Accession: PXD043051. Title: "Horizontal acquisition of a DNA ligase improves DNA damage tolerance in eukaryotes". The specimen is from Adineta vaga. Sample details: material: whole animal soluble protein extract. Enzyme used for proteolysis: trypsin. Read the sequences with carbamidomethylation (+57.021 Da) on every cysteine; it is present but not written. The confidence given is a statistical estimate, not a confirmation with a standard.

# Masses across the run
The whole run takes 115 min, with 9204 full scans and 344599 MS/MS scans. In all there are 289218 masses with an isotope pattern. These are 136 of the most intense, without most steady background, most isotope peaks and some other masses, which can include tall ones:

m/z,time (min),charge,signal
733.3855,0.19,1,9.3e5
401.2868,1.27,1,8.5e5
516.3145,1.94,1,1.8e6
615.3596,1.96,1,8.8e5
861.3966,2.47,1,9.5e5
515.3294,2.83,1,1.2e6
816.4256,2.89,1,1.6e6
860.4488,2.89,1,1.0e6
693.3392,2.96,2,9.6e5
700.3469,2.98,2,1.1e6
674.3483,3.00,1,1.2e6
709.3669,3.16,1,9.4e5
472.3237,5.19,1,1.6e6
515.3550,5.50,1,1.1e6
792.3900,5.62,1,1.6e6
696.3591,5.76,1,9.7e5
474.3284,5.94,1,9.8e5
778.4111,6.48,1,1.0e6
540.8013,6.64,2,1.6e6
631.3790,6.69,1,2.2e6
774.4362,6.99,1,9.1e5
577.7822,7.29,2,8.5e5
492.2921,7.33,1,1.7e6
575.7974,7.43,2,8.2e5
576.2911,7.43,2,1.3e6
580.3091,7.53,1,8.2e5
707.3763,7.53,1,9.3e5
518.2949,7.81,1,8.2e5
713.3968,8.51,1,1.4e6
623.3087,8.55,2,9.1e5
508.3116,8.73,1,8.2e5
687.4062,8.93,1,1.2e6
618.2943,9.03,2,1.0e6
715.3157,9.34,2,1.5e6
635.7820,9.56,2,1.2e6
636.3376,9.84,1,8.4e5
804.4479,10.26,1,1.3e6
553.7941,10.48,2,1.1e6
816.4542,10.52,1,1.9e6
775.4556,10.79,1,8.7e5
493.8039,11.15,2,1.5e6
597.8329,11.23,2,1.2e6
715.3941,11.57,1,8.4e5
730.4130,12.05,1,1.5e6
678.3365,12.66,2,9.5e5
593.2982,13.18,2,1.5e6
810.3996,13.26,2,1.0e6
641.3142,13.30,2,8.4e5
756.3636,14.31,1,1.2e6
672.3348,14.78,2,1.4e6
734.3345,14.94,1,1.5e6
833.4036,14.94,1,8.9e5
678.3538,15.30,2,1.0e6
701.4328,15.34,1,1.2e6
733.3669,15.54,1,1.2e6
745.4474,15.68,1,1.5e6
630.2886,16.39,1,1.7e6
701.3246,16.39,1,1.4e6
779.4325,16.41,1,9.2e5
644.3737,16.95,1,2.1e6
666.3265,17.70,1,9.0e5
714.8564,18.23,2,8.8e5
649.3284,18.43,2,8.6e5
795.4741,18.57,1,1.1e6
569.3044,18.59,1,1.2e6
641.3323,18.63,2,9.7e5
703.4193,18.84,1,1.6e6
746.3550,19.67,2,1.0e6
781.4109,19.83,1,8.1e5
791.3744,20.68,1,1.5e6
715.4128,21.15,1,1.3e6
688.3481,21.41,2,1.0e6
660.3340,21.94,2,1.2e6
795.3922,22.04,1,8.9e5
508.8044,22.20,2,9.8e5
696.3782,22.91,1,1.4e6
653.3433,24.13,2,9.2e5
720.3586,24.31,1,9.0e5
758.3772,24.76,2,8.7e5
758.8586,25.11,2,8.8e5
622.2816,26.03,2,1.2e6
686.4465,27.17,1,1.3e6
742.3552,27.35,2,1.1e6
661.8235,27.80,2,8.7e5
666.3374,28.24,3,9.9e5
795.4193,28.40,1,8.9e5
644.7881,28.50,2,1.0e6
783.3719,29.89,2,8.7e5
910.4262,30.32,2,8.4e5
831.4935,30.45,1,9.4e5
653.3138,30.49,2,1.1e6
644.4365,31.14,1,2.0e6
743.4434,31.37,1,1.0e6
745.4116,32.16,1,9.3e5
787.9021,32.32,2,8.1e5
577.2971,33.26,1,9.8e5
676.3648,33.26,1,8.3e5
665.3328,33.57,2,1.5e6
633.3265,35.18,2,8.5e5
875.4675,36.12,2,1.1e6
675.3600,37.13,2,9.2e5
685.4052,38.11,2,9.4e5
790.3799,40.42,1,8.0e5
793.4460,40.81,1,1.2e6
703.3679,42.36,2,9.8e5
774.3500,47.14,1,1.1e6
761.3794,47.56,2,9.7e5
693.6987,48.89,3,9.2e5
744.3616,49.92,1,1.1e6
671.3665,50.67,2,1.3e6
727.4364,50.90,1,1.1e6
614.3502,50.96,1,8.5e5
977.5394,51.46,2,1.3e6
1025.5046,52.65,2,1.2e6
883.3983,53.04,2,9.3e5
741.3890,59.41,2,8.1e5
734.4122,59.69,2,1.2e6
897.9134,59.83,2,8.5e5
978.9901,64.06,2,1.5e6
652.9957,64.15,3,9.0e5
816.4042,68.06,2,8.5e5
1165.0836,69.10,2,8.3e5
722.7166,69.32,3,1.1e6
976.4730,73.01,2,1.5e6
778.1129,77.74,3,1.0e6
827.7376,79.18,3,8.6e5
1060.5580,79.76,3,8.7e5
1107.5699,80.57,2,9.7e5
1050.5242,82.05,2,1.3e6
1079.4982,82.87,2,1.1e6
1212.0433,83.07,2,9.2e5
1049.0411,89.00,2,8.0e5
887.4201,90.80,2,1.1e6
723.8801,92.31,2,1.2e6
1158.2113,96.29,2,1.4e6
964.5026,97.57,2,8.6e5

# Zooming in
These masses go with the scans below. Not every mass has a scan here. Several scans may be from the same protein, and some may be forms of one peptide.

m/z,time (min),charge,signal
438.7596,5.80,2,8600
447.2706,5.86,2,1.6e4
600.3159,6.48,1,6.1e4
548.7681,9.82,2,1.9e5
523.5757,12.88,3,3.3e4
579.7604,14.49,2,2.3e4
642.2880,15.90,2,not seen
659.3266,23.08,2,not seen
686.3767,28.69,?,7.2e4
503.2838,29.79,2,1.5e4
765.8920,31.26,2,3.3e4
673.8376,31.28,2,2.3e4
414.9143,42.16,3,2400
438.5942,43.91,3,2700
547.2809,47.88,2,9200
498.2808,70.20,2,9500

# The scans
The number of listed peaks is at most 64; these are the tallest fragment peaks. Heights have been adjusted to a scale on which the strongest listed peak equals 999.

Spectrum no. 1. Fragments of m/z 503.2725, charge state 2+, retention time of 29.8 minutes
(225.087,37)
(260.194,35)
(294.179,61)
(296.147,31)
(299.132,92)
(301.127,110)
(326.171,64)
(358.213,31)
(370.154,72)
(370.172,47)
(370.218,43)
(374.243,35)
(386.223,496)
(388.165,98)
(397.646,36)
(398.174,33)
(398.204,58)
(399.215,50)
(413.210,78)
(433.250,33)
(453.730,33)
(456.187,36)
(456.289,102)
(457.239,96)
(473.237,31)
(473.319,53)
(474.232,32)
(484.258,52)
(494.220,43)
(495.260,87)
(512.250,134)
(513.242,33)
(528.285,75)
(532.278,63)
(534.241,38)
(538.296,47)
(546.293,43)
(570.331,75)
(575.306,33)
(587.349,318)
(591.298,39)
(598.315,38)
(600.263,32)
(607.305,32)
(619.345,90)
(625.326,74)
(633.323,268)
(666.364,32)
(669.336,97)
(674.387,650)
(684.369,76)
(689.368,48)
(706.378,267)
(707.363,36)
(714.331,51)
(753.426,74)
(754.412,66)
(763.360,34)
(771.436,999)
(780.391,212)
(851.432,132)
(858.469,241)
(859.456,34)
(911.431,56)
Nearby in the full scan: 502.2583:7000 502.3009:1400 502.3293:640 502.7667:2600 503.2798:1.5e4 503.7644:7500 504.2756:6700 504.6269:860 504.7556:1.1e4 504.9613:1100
Proposed peptide: FSPSNVNLK - high, 90%
Fragment annotation: y(2) at 260.194, y(5)^2 at 294.179, y(3) at 374.243, y(7)^2 at 386.223, int. PSNV at 398.204, y(4)-17 at 456.289, int. PSNVN at 512.250, y(5)-17 at 570.331, y(5) at 587.349, y(6) at 674.387, y(7)-18 at 753.426, y(7)-17 at 754.412, y(7) at 771.436, y(8) at 858.469

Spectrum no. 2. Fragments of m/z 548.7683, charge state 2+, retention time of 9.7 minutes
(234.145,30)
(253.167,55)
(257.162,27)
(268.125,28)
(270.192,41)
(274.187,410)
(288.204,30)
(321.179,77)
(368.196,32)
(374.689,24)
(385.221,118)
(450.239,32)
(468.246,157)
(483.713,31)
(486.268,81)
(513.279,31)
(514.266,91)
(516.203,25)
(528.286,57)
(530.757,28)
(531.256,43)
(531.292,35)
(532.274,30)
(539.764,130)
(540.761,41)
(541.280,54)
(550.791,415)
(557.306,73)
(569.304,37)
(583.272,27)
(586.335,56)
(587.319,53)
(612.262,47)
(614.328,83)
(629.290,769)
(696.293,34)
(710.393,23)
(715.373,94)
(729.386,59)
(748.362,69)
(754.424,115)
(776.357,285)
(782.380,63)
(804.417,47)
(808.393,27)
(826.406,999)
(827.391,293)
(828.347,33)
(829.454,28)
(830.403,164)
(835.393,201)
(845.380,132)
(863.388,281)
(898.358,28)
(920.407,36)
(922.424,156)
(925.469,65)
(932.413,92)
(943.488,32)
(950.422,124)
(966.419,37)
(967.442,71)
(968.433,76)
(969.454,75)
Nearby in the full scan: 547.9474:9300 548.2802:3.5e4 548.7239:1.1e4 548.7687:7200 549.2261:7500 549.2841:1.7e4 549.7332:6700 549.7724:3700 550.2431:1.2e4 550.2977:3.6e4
Proposed peptide: IRDEDFSSK - low, 50%; LRDEDFSSK - low, 50%
The sequence fits with Ile and with Leu.
Fragment annotation, taking the likeliest candidate: y(2) at 234.145, b(2)-17 at 253.167, b(2) at 270.192, y(3) at 321.179, b(3)-17 at 368.196, b(3) at 385.221, y(4)-18 at 450.239, y(4) at 468.246, y(8)-17^2 at 483.713, a(4) at 486.268, b(4) at 514.266, int. RDED at 516.203, prec-18^2 at 539.764, y(5) at 583.272, b(5)-17 at 612.262, b(5) at 629.290, a(6) at 748.362, b(6) at 776.357, a(7) at 835.393, b(7)-18 at 845.380, b(7) at 863.388, a(8) at 922.424, b(8)-18 at 932.413, b(8) at 950.422, y(8)-17 at 966.419

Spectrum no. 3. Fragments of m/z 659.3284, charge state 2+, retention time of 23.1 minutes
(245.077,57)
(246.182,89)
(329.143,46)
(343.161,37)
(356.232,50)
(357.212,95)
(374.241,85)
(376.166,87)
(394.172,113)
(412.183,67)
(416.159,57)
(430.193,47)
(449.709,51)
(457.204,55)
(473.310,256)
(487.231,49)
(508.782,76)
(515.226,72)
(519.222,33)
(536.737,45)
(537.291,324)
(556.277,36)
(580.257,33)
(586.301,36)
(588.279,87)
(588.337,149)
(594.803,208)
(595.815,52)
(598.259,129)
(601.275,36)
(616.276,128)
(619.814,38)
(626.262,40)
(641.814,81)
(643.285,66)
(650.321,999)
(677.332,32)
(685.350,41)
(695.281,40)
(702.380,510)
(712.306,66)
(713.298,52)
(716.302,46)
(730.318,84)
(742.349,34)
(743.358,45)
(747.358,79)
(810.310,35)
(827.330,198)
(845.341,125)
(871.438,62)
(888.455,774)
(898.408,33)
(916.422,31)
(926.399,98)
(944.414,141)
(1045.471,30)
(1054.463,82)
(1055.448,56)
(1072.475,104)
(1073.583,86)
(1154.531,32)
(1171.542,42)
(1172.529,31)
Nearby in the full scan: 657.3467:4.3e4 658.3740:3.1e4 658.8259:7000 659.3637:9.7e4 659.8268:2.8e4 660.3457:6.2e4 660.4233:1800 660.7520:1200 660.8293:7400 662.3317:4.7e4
Proposed peptide: EDGKWNN[Deamidated]VQVK - very high, 99%
Fragment annotation: b(2) at 245.077, y(2) at 246.182, int. N[Deamidated]VQ at 343.161, y(3)-18 at 356.232, y(3)-17 at 357.212, y(3) at 374.241, b(4)-18 at 412.183, int. WNN[Deamidated] at 416.159, b(4) at 430.193, int. NN[Deamidated]VQ at 457.204, y(4) at 473.310, int. DGKW at 487.231, y(8)^2 at 508.782, int. WNN[Deamidated]V at 515.226, b(9)^2 at 536.737, y(9)^2 at 537.291, a(5) at 588.279, y(5) at 588.337, y(10)^2 at 594.803, b(5)-18 at 598.259, b(5) at 616.276, prec-18^2 at 650.321, y(6)-17 at 685.350, y(6) at 702.380, b(6)-18 at 712.306, b(6)-17 at 713.298, b(6) at 730.318, b(7)-18 at 827.330, b(7) at 845.341, y(7)-17 at 871.438, y(7) at 888.455, a(8) at 916.422, b(8)-18 at 926.399, b(8) at 944.414, b(9)-18 at 1054.463, b(9)-17 at 1055.448, b(9) at 1072.475, y(9) at 1073.583, b(10) at 1171.542

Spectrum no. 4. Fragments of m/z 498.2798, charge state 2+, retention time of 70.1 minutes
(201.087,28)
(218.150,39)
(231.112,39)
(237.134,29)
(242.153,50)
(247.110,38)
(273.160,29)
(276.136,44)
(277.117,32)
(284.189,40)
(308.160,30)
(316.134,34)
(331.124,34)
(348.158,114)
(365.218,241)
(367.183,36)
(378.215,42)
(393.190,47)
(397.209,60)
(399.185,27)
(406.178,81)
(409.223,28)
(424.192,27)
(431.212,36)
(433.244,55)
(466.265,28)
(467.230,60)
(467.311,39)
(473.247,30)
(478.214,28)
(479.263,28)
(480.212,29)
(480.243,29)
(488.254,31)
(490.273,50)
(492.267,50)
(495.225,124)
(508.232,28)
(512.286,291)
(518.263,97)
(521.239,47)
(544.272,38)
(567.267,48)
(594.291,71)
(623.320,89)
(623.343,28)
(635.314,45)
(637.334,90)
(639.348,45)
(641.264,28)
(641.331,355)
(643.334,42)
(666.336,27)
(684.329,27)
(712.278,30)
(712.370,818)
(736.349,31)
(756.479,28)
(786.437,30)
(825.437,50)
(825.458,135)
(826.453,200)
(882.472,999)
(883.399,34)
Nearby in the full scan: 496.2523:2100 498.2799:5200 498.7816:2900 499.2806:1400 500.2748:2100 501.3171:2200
Proposed peptide: LGLAEFFAK - very high, 98%
Fragment annotation: int. AE at 201.087, y(2) at 218.150, int. GLA at 242.153, int. EF at 277.117, int. AEF at 348.158, y(3) at 365.218, b(5)-18 at 466.265, int. AEFF at 495.225, y(4) at 512.286, y(5)-18 at 623.320, y(5) at 641.331, y(6) at 712.370, y(7) at 825.458, y(8) at 882.472

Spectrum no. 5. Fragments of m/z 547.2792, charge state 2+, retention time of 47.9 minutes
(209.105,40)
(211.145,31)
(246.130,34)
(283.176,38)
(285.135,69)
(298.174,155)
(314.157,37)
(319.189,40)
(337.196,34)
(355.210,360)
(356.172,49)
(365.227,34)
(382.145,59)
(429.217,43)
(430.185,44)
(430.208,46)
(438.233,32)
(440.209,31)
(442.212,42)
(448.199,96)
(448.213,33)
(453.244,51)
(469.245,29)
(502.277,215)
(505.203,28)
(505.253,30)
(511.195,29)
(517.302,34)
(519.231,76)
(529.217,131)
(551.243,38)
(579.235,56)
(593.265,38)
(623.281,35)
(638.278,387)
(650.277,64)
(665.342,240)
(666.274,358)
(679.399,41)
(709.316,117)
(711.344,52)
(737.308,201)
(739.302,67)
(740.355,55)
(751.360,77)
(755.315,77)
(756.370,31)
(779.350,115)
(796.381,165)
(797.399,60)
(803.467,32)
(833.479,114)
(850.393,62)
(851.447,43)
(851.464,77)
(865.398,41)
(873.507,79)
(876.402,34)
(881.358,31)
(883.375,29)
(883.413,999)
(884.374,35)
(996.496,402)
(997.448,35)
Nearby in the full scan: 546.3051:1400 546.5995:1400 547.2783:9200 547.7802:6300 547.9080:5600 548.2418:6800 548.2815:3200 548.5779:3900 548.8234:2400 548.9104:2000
Proposed peptide: PISMYFHAK - very high, 99%
Fragment annotation: int. HA at 209.105, b(2) at 211.145, int. FH at 285.135, b(3) at 298.174, y(3)-18 at 337.196, y(3) at 355.210, int. FHA at 356.172, int. SMY at 382.145, b(4) at 429.217, y(7)^2 at 442.212, int. YFH at 448.199, y(4) at 502.277, int. YFHA at 519.231, int. MYFH at 579.235, y(5) at 665.342, y(6)-17 at 779.350, y(6) at 796.381, y(7)-18 at 865.398, b(7) at 876.402, y(7) at 883.413, y(8) at 996.496

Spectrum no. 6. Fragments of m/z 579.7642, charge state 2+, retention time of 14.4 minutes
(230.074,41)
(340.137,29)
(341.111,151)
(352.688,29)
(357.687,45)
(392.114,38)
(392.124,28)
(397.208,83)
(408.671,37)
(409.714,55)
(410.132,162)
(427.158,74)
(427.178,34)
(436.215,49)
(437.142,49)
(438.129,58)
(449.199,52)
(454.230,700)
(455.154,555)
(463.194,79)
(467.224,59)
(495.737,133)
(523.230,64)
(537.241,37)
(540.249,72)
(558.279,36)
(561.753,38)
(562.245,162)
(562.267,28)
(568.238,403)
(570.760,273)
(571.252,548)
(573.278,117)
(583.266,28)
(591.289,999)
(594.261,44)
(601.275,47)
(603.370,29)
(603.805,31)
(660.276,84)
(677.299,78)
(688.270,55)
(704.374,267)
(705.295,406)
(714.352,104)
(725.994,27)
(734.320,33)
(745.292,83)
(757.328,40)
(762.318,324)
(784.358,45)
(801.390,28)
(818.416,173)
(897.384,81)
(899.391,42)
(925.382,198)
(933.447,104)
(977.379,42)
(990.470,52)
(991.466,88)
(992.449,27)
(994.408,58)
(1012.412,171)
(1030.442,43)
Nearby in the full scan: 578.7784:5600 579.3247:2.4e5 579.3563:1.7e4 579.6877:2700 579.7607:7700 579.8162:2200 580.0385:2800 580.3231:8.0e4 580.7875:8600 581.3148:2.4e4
Proposed peptide: AN[Ammonia-loss]GDNLHGYSK - moderate, 75%
Fragment annotation: b(4) at 341.111, y(6)^2 at 352.688, y(3) at 397.208, y(7)^2 at 409.714, a(5) at 427.158, y(4)-18 at 436.215, b(5)-18 at 437.142, b(5)-17 at 438.129, y(4) at 454.230, b(5) at 455.154, b(9)^2 at 463.194, y(8)^2 at 467.224, y(9)^2 at 495.737, b(6) at 568.238, prec-18^2 at 570.760, prec-17^2 at 571.252, y(5)-18 at 573.278, y(5) at 591.289, a(7) at 677.299, b(7)-17 at 688.270, y(6) at 704.374, b(7) at 705.295, a(8) at 734.320, b(8)-17 at 745.292, b(8) at 762.318, y(7)-17 at 801.390, y(7) at 818.416, a(9) at 897.384, b(9) at 925.382, y(8) at 933.447, y(9) at 990.470, b(10)-18 at 994.408, b(10) at 1012.412

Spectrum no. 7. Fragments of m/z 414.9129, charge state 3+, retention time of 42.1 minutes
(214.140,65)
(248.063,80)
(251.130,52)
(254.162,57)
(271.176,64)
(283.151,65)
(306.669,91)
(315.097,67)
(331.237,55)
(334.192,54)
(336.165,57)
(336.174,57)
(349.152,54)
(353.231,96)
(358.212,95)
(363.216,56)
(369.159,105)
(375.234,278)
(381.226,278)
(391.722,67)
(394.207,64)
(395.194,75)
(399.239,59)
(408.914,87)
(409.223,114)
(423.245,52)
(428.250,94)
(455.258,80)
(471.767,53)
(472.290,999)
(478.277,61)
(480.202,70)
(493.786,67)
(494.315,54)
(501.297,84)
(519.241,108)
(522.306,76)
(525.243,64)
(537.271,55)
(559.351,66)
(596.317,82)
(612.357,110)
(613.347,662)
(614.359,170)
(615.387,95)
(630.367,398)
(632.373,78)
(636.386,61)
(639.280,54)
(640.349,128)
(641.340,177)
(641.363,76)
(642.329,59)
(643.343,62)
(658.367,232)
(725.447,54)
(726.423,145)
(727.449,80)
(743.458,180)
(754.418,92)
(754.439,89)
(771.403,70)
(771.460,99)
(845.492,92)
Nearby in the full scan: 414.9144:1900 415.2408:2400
Proposed peptide: QIRPYLPSLR - very high, 99%
Fragment annotation: y(2)-17 at 271.176, y(3)-17 at 358.212, y(3) at 375.234, b(3)-17 at 381.226, prec-18^3 at 408.914, y(7)^2 at 423.245, y(4)-17 at 455.258, y(4) at 472.290, b(8)^2 at 478.277, y(8)^2 at 501.297, b(5)-18 at 640.349, b(5)-17 at 641.340, b(5) at 658.367, a(6) at 743.458, b(6)-17 at 754.418, b(6) at 771.460, y(7) at 845.492

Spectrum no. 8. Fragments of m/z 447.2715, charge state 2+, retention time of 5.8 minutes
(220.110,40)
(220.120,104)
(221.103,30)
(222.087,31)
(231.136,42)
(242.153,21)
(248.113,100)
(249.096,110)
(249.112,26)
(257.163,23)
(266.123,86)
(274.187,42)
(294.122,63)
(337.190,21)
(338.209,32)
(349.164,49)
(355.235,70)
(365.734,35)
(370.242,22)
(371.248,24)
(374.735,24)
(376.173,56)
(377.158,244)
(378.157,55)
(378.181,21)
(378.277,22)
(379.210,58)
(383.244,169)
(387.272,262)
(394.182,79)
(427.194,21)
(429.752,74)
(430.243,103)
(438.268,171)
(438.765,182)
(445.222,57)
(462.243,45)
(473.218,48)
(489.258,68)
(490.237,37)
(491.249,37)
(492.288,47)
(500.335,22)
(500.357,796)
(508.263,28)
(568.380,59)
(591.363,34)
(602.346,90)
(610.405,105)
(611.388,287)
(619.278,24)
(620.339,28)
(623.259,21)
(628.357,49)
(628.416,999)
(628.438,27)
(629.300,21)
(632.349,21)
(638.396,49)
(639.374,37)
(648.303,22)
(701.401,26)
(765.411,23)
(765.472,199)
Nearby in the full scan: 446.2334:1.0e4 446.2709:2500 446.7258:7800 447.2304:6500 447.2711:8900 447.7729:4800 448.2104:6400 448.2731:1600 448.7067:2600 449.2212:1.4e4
Proposed peptide: QHQIIVR - low, 50%; QHQLIVR - low, 50%
The sequence fits with Ile and with Leu.
Fragment annotation, taking the likeliest candidate: b(2)-18 at 248.113, b(2)-17 at 249.096, y(2)-17 at 257.163, b(2) at 266.123, y(2) at 274.187, int. QII at 355.235, y(3)-17 at 370.242, b(3)-18 at 376.173, b(3)-17 at 377.158, int. HQI at 379.210, y(6)^2 at 383.244, y(3) at 387.272, b(3) at 394.182, prec-18^2 at 438.268, b(4)-18 at 489.258, b(4)-17 at 490.237, int. HQII at 492.288, y(4) at 500.357, b(5)-18 at 602.346, y(5)-17 at 611.388, b(5) at 620.339, y(5) at 628.416, b(6)-18 at 701.401, y(6) at 765.472

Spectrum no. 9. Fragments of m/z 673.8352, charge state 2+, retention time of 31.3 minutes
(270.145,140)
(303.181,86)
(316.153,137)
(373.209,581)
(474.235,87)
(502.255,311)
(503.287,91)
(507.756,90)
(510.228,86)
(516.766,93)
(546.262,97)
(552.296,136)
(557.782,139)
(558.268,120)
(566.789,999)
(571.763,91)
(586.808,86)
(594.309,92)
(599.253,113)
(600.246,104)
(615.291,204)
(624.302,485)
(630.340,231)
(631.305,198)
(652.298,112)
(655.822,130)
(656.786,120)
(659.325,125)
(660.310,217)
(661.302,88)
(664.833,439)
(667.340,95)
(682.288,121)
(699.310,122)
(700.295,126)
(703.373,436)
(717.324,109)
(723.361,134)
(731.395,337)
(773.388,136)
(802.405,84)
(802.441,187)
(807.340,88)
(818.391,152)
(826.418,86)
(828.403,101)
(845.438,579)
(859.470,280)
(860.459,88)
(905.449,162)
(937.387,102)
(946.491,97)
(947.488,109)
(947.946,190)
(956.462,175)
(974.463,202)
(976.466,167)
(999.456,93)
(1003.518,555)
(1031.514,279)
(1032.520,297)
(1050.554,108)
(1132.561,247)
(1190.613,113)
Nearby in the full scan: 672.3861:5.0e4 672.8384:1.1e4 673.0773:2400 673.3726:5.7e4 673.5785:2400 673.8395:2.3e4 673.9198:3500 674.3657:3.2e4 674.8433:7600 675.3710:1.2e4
Proposed peptide: VDTWNTKEPEK - very high, 99%
Fragment annotation: b(3) at 316.153, y(3) at 373.209, y(4) at 502.255, y(8)-17^2 at 507.756, y(9)-18^2 at 557.782, y(9)-17^2 at 558.268, y(9)^2 at 566.789, b(5)-17 at 599.253, y(10)-18^2 at 615.291, y(10)^2 at 624.302, y(5) at 630.340, prec-18^2 at 664.833, b(6)-18 at 699.310, b(6)-17 at 700.295, b(6) at 717.324, y(6) at 731.395, b(7)-17 at 828.403, y(7) at 845.438, b(8)-18 at 956.462, b(8) at 974.463, y(8) at 1031.514, y(8) iso1 at 1032.520, y(9) at 1132.561

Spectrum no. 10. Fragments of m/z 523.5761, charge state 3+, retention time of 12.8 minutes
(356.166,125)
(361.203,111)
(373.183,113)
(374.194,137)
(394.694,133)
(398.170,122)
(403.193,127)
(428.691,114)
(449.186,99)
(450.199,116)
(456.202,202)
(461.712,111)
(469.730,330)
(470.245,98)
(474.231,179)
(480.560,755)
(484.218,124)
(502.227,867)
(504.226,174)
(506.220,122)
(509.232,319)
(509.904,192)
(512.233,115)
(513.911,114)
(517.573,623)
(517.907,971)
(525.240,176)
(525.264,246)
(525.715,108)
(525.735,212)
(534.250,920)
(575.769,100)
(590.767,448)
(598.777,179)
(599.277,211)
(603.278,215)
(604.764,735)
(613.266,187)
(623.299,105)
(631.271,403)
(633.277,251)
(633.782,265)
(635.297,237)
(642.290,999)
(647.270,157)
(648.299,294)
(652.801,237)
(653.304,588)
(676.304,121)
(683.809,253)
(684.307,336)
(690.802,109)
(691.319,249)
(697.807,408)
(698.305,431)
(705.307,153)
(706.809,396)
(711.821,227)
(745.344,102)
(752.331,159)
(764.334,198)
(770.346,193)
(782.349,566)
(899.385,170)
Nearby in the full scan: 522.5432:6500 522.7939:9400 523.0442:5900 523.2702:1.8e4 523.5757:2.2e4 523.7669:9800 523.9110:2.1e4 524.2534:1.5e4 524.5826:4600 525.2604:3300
Proposed peptide: ERSQ[Deamidated]EREEYWR - very high, 98%
Fragment annotation: y(2) at 361.203, b(3) at 373.183, b(7)-17^2 at 450.199, y(6)^2 at 469.730, a(4) at 474.231, y(10)^3 at 480.560, b(4)-18 at 484.218, b(4) at 502.227, prec-18^3 at 517.573, prec-17^3 at 517.907, y(7)-18^2 at 525.240, y(7)-17^2 at 525.735, y(7)^2 at 534.250, y(8)^2 at 598.777, y(8)^2 iso1 at 599.277, a(5) at 603.278, b(9)^2 at 604.764, b(5)-18 at 613.266, b(5) at 631.271, y(9)-18^2 at 633.277, y(9)-17^2 at 633.782, y(4)-18 at 635.297, y(9)^2 at 642.290, y(4) at 653.304, b(10)^2 at 697.807, b(10)^2 iso1 at 698.305, y(10)-17^2 at 711.821, y(5)-18 at 764.334, b(6)-17 at 770.346, y(5) at 782.349, b(7)-17 at 899.385

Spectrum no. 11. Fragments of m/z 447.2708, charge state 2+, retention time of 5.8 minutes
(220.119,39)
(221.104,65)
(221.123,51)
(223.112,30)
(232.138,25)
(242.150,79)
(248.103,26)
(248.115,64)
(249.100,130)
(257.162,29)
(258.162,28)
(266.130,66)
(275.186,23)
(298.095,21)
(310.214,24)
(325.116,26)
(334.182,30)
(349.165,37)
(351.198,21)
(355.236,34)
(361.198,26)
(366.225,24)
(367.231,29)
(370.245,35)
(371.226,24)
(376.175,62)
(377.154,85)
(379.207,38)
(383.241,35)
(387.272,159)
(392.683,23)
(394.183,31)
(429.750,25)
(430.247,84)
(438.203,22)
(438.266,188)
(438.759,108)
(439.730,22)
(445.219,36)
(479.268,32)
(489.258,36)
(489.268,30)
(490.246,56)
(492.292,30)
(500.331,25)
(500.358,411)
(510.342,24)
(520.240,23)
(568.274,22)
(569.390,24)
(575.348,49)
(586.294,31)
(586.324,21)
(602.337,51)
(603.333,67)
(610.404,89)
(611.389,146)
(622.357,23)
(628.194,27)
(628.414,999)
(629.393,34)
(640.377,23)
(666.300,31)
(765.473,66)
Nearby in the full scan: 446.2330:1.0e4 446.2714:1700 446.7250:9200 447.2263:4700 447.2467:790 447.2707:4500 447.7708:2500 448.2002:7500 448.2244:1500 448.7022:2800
Proposed peptide: QHQIIVR - low, 45%; QHQLIVR - low, 45%
The sequence fits with Ile and with Leu.
Fragment annotation, taking the likeliest candidate: int. QI at 242.150, b(2)-18 at 248.115, b(2)-17 at 249.100, y(2)-17 at 257.162, int. QII at 355.236, y(3)-17 at 370.245, b(3)-18 at 376.175, b(3)-17 at 377.154, int. HQI at 379.207, y(6)^2 at 383.241, y(3) at 387.272, b(3) at 394.183, prec-18^2 at 438.266, prec-17^2 at 438.759, b(4)-18 at 489.258, b(4)-17 at 490.246, int. HQII at 492.292, y(4) at 500.358, b(5)-18 at 602.337, y(5)-17 at 611.389, y(5) at 628.414, y(6) at 765.473

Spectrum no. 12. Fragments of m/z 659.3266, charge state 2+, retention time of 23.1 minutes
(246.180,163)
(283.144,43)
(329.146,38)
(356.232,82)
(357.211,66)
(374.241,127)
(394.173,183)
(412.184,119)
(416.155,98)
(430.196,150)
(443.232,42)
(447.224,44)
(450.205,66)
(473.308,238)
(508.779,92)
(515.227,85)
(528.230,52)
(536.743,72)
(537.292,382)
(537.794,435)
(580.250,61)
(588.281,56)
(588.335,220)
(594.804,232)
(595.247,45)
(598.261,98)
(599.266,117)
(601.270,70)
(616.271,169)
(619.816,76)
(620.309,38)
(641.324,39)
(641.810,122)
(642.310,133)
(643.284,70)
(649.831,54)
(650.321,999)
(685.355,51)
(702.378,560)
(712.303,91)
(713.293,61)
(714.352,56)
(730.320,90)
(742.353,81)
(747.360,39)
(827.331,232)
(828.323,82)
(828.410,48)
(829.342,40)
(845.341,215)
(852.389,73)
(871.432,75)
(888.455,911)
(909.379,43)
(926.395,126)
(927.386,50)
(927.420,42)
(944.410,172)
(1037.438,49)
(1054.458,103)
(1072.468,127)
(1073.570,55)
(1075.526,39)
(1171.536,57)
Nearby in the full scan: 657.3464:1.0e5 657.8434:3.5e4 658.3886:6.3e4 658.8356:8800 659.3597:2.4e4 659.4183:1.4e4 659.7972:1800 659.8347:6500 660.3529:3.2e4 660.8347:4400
The same precursor as scan 3 and at about the same time. The peaks in common include scan 3's y(4), y(5), y(6), y(7), y(8)^2, y(9), y(9)^2 and y(10)^2.
Proposed peptide: EDGKWNN[Deamidated]VQVK - very high, 99%
Fragment annotation: y(2) at 246.180, int. NN[Deamidated]V at 329.146, y(3)-18 at 356.232, y(3)-17 at 357.211, y(3) at 374.241, b(4)-18 at 412.184, int. WNN[Deamidated] at 416.155, b(4) at 430.196, y(4) at 473.308, y(8)^2 at 508.779, int. WNN[Deamidated]V at 515.227, b(9)-17^2 at 528.230, b(9)^2 at 536.743, y(9)^2 at 537.292, y(9)^2 iso1 at 537.794, a(5) at 588.281, y(5) at 588.335, y(10)^2 at 594.804, b(5)-18 at 598.261, b(5) at 616.271, prec-18^2 at 650.321, y(6)-17 at 685.355, y(6) at 702.378, b(6)-18 at 712.303, b(6)-17 at 713.293, b(6) at 730.320, b(7)-18 at 827.331, b(7)-17 at 828.323, b(7) at 845.341, y(7)-17 at 871.432, y(7) at 888.455, b(8)-18 at 926.395, b(8)-17 at 927.386, b(8) at 944.410, b(9)-18 at 1054.458, b(9) at 1072.468, y(9) at 1073.570, b(10) at 1171.536

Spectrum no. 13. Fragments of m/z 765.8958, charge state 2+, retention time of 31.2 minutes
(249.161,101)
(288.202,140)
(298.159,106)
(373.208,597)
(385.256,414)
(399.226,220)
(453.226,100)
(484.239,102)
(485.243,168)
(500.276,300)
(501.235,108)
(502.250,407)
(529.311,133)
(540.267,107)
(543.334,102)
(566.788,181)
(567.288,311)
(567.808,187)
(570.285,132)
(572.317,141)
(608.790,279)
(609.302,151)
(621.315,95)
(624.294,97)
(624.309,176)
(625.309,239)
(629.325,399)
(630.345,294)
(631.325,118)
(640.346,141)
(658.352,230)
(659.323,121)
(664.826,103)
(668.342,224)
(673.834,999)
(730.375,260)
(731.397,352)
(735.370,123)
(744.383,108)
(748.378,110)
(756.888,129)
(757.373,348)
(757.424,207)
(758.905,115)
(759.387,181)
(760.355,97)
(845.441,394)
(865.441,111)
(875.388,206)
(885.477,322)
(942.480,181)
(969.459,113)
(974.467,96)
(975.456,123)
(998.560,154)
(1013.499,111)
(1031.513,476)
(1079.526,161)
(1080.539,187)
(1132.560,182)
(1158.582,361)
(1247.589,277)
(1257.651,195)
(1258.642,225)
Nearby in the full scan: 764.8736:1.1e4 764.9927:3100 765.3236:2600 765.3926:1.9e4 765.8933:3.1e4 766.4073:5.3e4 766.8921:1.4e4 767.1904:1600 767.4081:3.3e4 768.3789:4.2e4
Against scan 9, this peptide measures about 184.12 Da heavier. Recurring here: scan 9's y(4), y(5), y(6), y(7), y(8), y(9), y(9)^2 and y(10)^2. Moved by the same mass: that scan's b(3) to 500.276 (b(5) here), b(8) to 1158.582 (b(10) here).
Proposed peptide: AIVDTWNTKEPEK - very high, 99%
Fragment annotation: y(3) at 373.208, b(4) at 399.226, y(4)-18 at 484.239, b(5) at 500.276, y(4) at 502.250, y(9)^2 at 566.788, y(10)^2 at 624.294, y(5) at 630.345, y(11)-18^2 at 664.826, b(6)-18 at 668.342, y(11)^2 at 673.834, y(12)^2 at 730.375, y(6) at 731.397, prec-18^2 at 756.888, prec-17^2 at 757.373, y(7) at 845.441, y(8)-18 at 1013.499, y(8) at 1031.513, y(9) at 1132.560, b(10) at 1158.582, y(10) at 1247.589

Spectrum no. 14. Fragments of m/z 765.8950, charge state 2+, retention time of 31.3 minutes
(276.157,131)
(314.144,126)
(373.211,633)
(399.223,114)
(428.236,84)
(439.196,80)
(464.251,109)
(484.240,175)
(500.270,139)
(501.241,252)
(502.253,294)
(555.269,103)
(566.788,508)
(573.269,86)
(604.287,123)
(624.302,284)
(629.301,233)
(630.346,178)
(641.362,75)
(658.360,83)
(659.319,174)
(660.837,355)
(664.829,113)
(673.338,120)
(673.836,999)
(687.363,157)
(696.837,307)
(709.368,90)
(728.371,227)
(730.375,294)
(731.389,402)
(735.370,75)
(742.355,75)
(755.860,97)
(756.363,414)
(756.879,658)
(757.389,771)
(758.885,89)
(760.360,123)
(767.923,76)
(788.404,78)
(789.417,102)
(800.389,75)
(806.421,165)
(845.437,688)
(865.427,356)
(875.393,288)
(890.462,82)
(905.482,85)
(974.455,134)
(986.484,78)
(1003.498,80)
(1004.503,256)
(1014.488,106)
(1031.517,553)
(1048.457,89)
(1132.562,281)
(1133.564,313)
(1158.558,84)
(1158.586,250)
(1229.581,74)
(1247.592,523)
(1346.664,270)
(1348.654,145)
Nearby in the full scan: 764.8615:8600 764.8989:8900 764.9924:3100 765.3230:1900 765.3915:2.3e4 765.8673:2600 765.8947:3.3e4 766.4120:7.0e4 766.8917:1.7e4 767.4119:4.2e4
Same precursor as scan 13 and at about the same time. Recurring here: scan 13's y(7), y(8), y(9), y(9)^2, y(10), y(10)^2, y(11)^2 and y(12)^2.
Proposed peptide: AIVDTWNTKEPEK - very high, 99%
Fragment annotation: y(2) at 276.157, y(3) at 373.211, b(4) at 399.223, y(4)-18 at 484.240, b(5) at 500.270, y(4) at 502.253, y(9)^2 at 566.788, y(10)^2 at 624.302, y(5) at 630.346, y(11)-18^2 at 664.829, y(11)^2 at 673.836, y(12)^2 at 730.375, y(6) at 731.389, prec-18^2 at 756.879, prec-17^2 at 757.389, b(7) at 800.389, y(7) at 845.437, y(8)-17 at 1014.488, y(8) at 1031.517, y(9) at 1132.562, y(9) iso1 at 1133.564, b(10) at 1158.586, y(10)-18 at 1229.581, y(10) at 1247.592, y(11) at 1346.664

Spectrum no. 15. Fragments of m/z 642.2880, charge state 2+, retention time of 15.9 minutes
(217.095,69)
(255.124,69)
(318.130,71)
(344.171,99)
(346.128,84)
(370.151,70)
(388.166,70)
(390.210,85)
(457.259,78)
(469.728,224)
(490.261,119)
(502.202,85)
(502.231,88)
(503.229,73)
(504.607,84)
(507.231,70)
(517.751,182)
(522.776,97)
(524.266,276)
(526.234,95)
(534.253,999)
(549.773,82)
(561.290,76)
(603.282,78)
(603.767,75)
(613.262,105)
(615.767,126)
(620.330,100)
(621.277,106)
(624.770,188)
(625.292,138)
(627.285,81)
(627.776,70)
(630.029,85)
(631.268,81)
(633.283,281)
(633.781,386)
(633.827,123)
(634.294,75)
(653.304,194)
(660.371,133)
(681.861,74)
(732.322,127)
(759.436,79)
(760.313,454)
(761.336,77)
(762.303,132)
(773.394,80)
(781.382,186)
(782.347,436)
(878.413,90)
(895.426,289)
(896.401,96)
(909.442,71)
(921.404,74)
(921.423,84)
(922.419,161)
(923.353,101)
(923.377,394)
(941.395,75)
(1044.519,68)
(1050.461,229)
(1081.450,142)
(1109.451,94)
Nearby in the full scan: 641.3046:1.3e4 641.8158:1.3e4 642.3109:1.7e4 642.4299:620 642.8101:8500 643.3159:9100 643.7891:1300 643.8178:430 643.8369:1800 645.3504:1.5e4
Against scan 10, this peptide measures about 285.15 Da lighter. The peaks in common include scan 10's y(4), y(5), y(6)^2 and y(7)^2. Moved by the same mass: that scan's b(5) to 346.128 (b(3) here).
Proposed peptide: SQ[Deamidated]EREEYWR - very high, 98%
Fragment annotation: a(3) at 318.130, y(2)-17 at 344.171, b(3) at 346.128, y(6)^2 at 469.728, b(4) at 502.231, y(3)-17 at 507.231, y(3) at 524.266, y(7)^2 at 534.253, b(5)-18 at 613.262, b(5) at 631.268, prec-18^2 at 633.283, prec-17^2 at 633.781, y(4) at 653.304, a(6) at 732.322, b(6) at 760.313, y(5) at 782.347, y(6)-17 at 921.423, b(7) at 923.377, y(7)-17 at 1050.461, b(8) at 1109.451

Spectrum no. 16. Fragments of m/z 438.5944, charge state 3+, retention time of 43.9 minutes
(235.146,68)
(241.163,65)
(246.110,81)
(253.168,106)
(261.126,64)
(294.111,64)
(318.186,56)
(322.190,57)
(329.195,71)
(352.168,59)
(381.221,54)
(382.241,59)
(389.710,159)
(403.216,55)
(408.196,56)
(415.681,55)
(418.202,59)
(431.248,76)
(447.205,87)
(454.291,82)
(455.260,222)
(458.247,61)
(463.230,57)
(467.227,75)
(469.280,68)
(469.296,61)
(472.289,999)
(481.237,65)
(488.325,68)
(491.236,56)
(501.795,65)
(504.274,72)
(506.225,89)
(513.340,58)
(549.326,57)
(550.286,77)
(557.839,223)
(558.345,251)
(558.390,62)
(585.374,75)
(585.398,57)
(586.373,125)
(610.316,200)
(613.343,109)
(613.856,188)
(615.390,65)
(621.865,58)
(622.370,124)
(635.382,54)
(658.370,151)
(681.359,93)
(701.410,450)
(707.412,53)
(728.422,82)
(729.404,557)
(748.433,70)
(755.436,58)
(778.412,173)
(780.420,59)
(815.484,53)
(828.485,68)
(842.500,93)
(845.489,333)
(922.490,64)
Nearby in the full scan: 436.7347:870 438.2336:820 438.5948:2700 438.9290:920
Compared with scan 7, the neutral mass is about 71.04 Da heavier. Recurring here: scan 7's y(4) and y(7). Shifted by that mass: that scan's b(5) to 729.404 (b(6) here), b(6) to 842.500 (b(7) here).
Proposed peptide: AQIRPYLPSLR - very high, 99%
Fragment annotation: b(4)^2 at 235.146, y(4)-17 at 455.260, b(4) at 469.296, y(4) at 472.289, y(9)-17^2 at 549.326, y(9)^2 at 557.839, y(9)^2 iso1 at 558.345, y(5) at 585.374, y(10)^2 at 621.865, a(6) at 701.410, b(6) at 729.404, y(6) at 748.433, b(7) at 842.500, y(7) at 845.489

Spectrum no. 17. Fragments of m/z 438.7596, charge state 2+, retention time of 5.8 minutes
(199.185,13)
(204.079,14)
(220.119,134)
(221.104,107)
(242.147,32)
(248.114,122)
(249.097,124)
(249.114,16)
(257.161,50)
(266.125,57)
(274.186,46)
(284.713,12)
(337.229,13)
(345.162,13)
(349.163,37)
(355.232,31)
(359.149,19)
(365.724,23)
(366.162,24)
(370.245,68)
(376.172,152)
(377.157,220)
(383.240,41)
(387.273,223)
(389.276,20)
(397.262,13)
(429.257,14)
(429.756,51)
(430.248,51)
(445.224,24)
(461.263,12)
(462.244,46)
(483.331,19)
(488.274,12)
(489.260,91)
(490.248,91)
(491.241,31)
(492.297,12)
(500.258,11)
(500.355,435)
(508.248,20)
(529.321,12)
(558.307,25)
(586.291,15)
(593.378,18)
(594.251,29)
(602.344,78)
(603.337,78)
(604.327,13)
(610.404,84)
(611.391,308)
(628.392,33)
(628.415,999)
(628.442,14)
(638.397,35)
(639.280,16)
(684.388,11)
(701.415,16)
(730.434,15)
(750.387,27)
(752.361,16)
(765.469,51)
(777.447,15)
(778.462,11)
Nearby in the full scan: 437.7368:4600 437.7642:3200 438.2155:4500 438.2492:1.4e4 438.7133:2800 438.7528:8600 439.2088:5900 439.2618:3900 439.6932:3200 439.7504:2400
Proposed peptide: [Gln->pyro-Glu]-QHQIIVR - low, 50%; [Gln->pyro-Glu]-QHQLIVR - low, 50%
The sequence fits with Ile and with Leu.
Fragment annotation, taking the likeliest candidate: a(2) at 221.104, b(2) at 249.097, y(2)-17 at 257.161, int. HQ at 266.125, y(2) at 274.186, a(3) at 349.163, int. QII at 355.232, b(3)-18 at 359.149, y(3)-17 at 370.245, b(3) at 377.157, y(6)^2 at 383.240, y(3) at 387.273, prec-18^2 at 429.756, prec-17^2 at 430.248, a(4) at 462.244, y(4)-17 at 483.331, b(4) at 490.248, int. HQII at 492.297, y(4) at 500.355, b(5)-17 at 586.291, b(5) at 603.337, y(5)-17 at 611.391, y(5) at 628.415, b(6)-18 at 684.388, y(6) at 765.469

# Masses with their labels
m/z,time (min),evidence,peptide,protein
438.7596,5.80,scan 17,[Gln->pyro-Glu]-QHQIIVR (I or L uncertain),Vitellogenin domain-containing protein (A0A814S803)
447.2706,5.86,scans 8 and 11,QHQIIVR (I or L uncertain),Vitellogenin domain-containing protein (A0A814S803)
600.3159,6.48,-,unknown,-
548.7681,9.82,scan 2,IRDEDFSSK (I or L uncertain),Vitellogenin domain-containing protein (A0A814S803)
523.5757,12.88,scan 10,ERSQ[Deamidated]EREEYWR,Vitellogenin domain-containing protein (A0A814S803)
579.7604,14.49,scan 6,AN[Ammonia-loss]GDNLHGYSK (uncertain),"Vitellogenin domain-containing protein (A0A814S803), if the peptide is right"
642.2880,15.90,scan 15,SQ[Deamidated]EREEYWR,Vitellogenin domain-containing protein (A0A814S803)
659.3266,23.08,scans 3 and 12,EDGKWNN[Deamidated]VQVK,Vitellogenin domain-containing protein (A0A814S803)
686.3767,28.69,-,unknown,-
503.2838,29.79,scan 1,FSPSNVNLK,Vitellogenin domain-containing protein (A0A814S803)
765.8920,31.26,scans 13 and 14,AIVDTWNTKEPEK,Vitellogenin domain-containing protein (A0A814S803)
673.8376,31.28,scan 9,VDTWNTKEPEK,Vitellogenin domain-containing protein (A0A814S803)
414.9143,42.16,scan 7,QIRPYLPSLR,Vitellogenin domain-containing protein (A0A814S803)
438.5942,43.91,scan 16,AQIRPYLPSLR,Vitellogenin domain-containing protein (A0A814S803)
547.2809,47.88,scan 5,PISMYFHAK,Vitellogenin domain-containing protein (A0A814S803)
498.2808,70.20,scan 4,LGLAEFFAK,Vitellogenin domain-containing protein (A0A814S803)

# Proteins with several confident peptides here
- Scans 1, 2, 3, 4, 5, 7, 8, 9, 10, 11, 12, 13, 14, 15, 16 and 17: 12 peptides of Vitellogenin domain-containing protein (EDS130_LOCUS22220, A0A814S803, Adineta ricciae). These scans cover residues 1754-1762, 1822-1828, 1934-1942, 1967-1977, 2286-2294, 2323-2333, 2537-2549, 2559-2567 and 2584-2594 of its 3011 residues. Scan 6 may belong here too.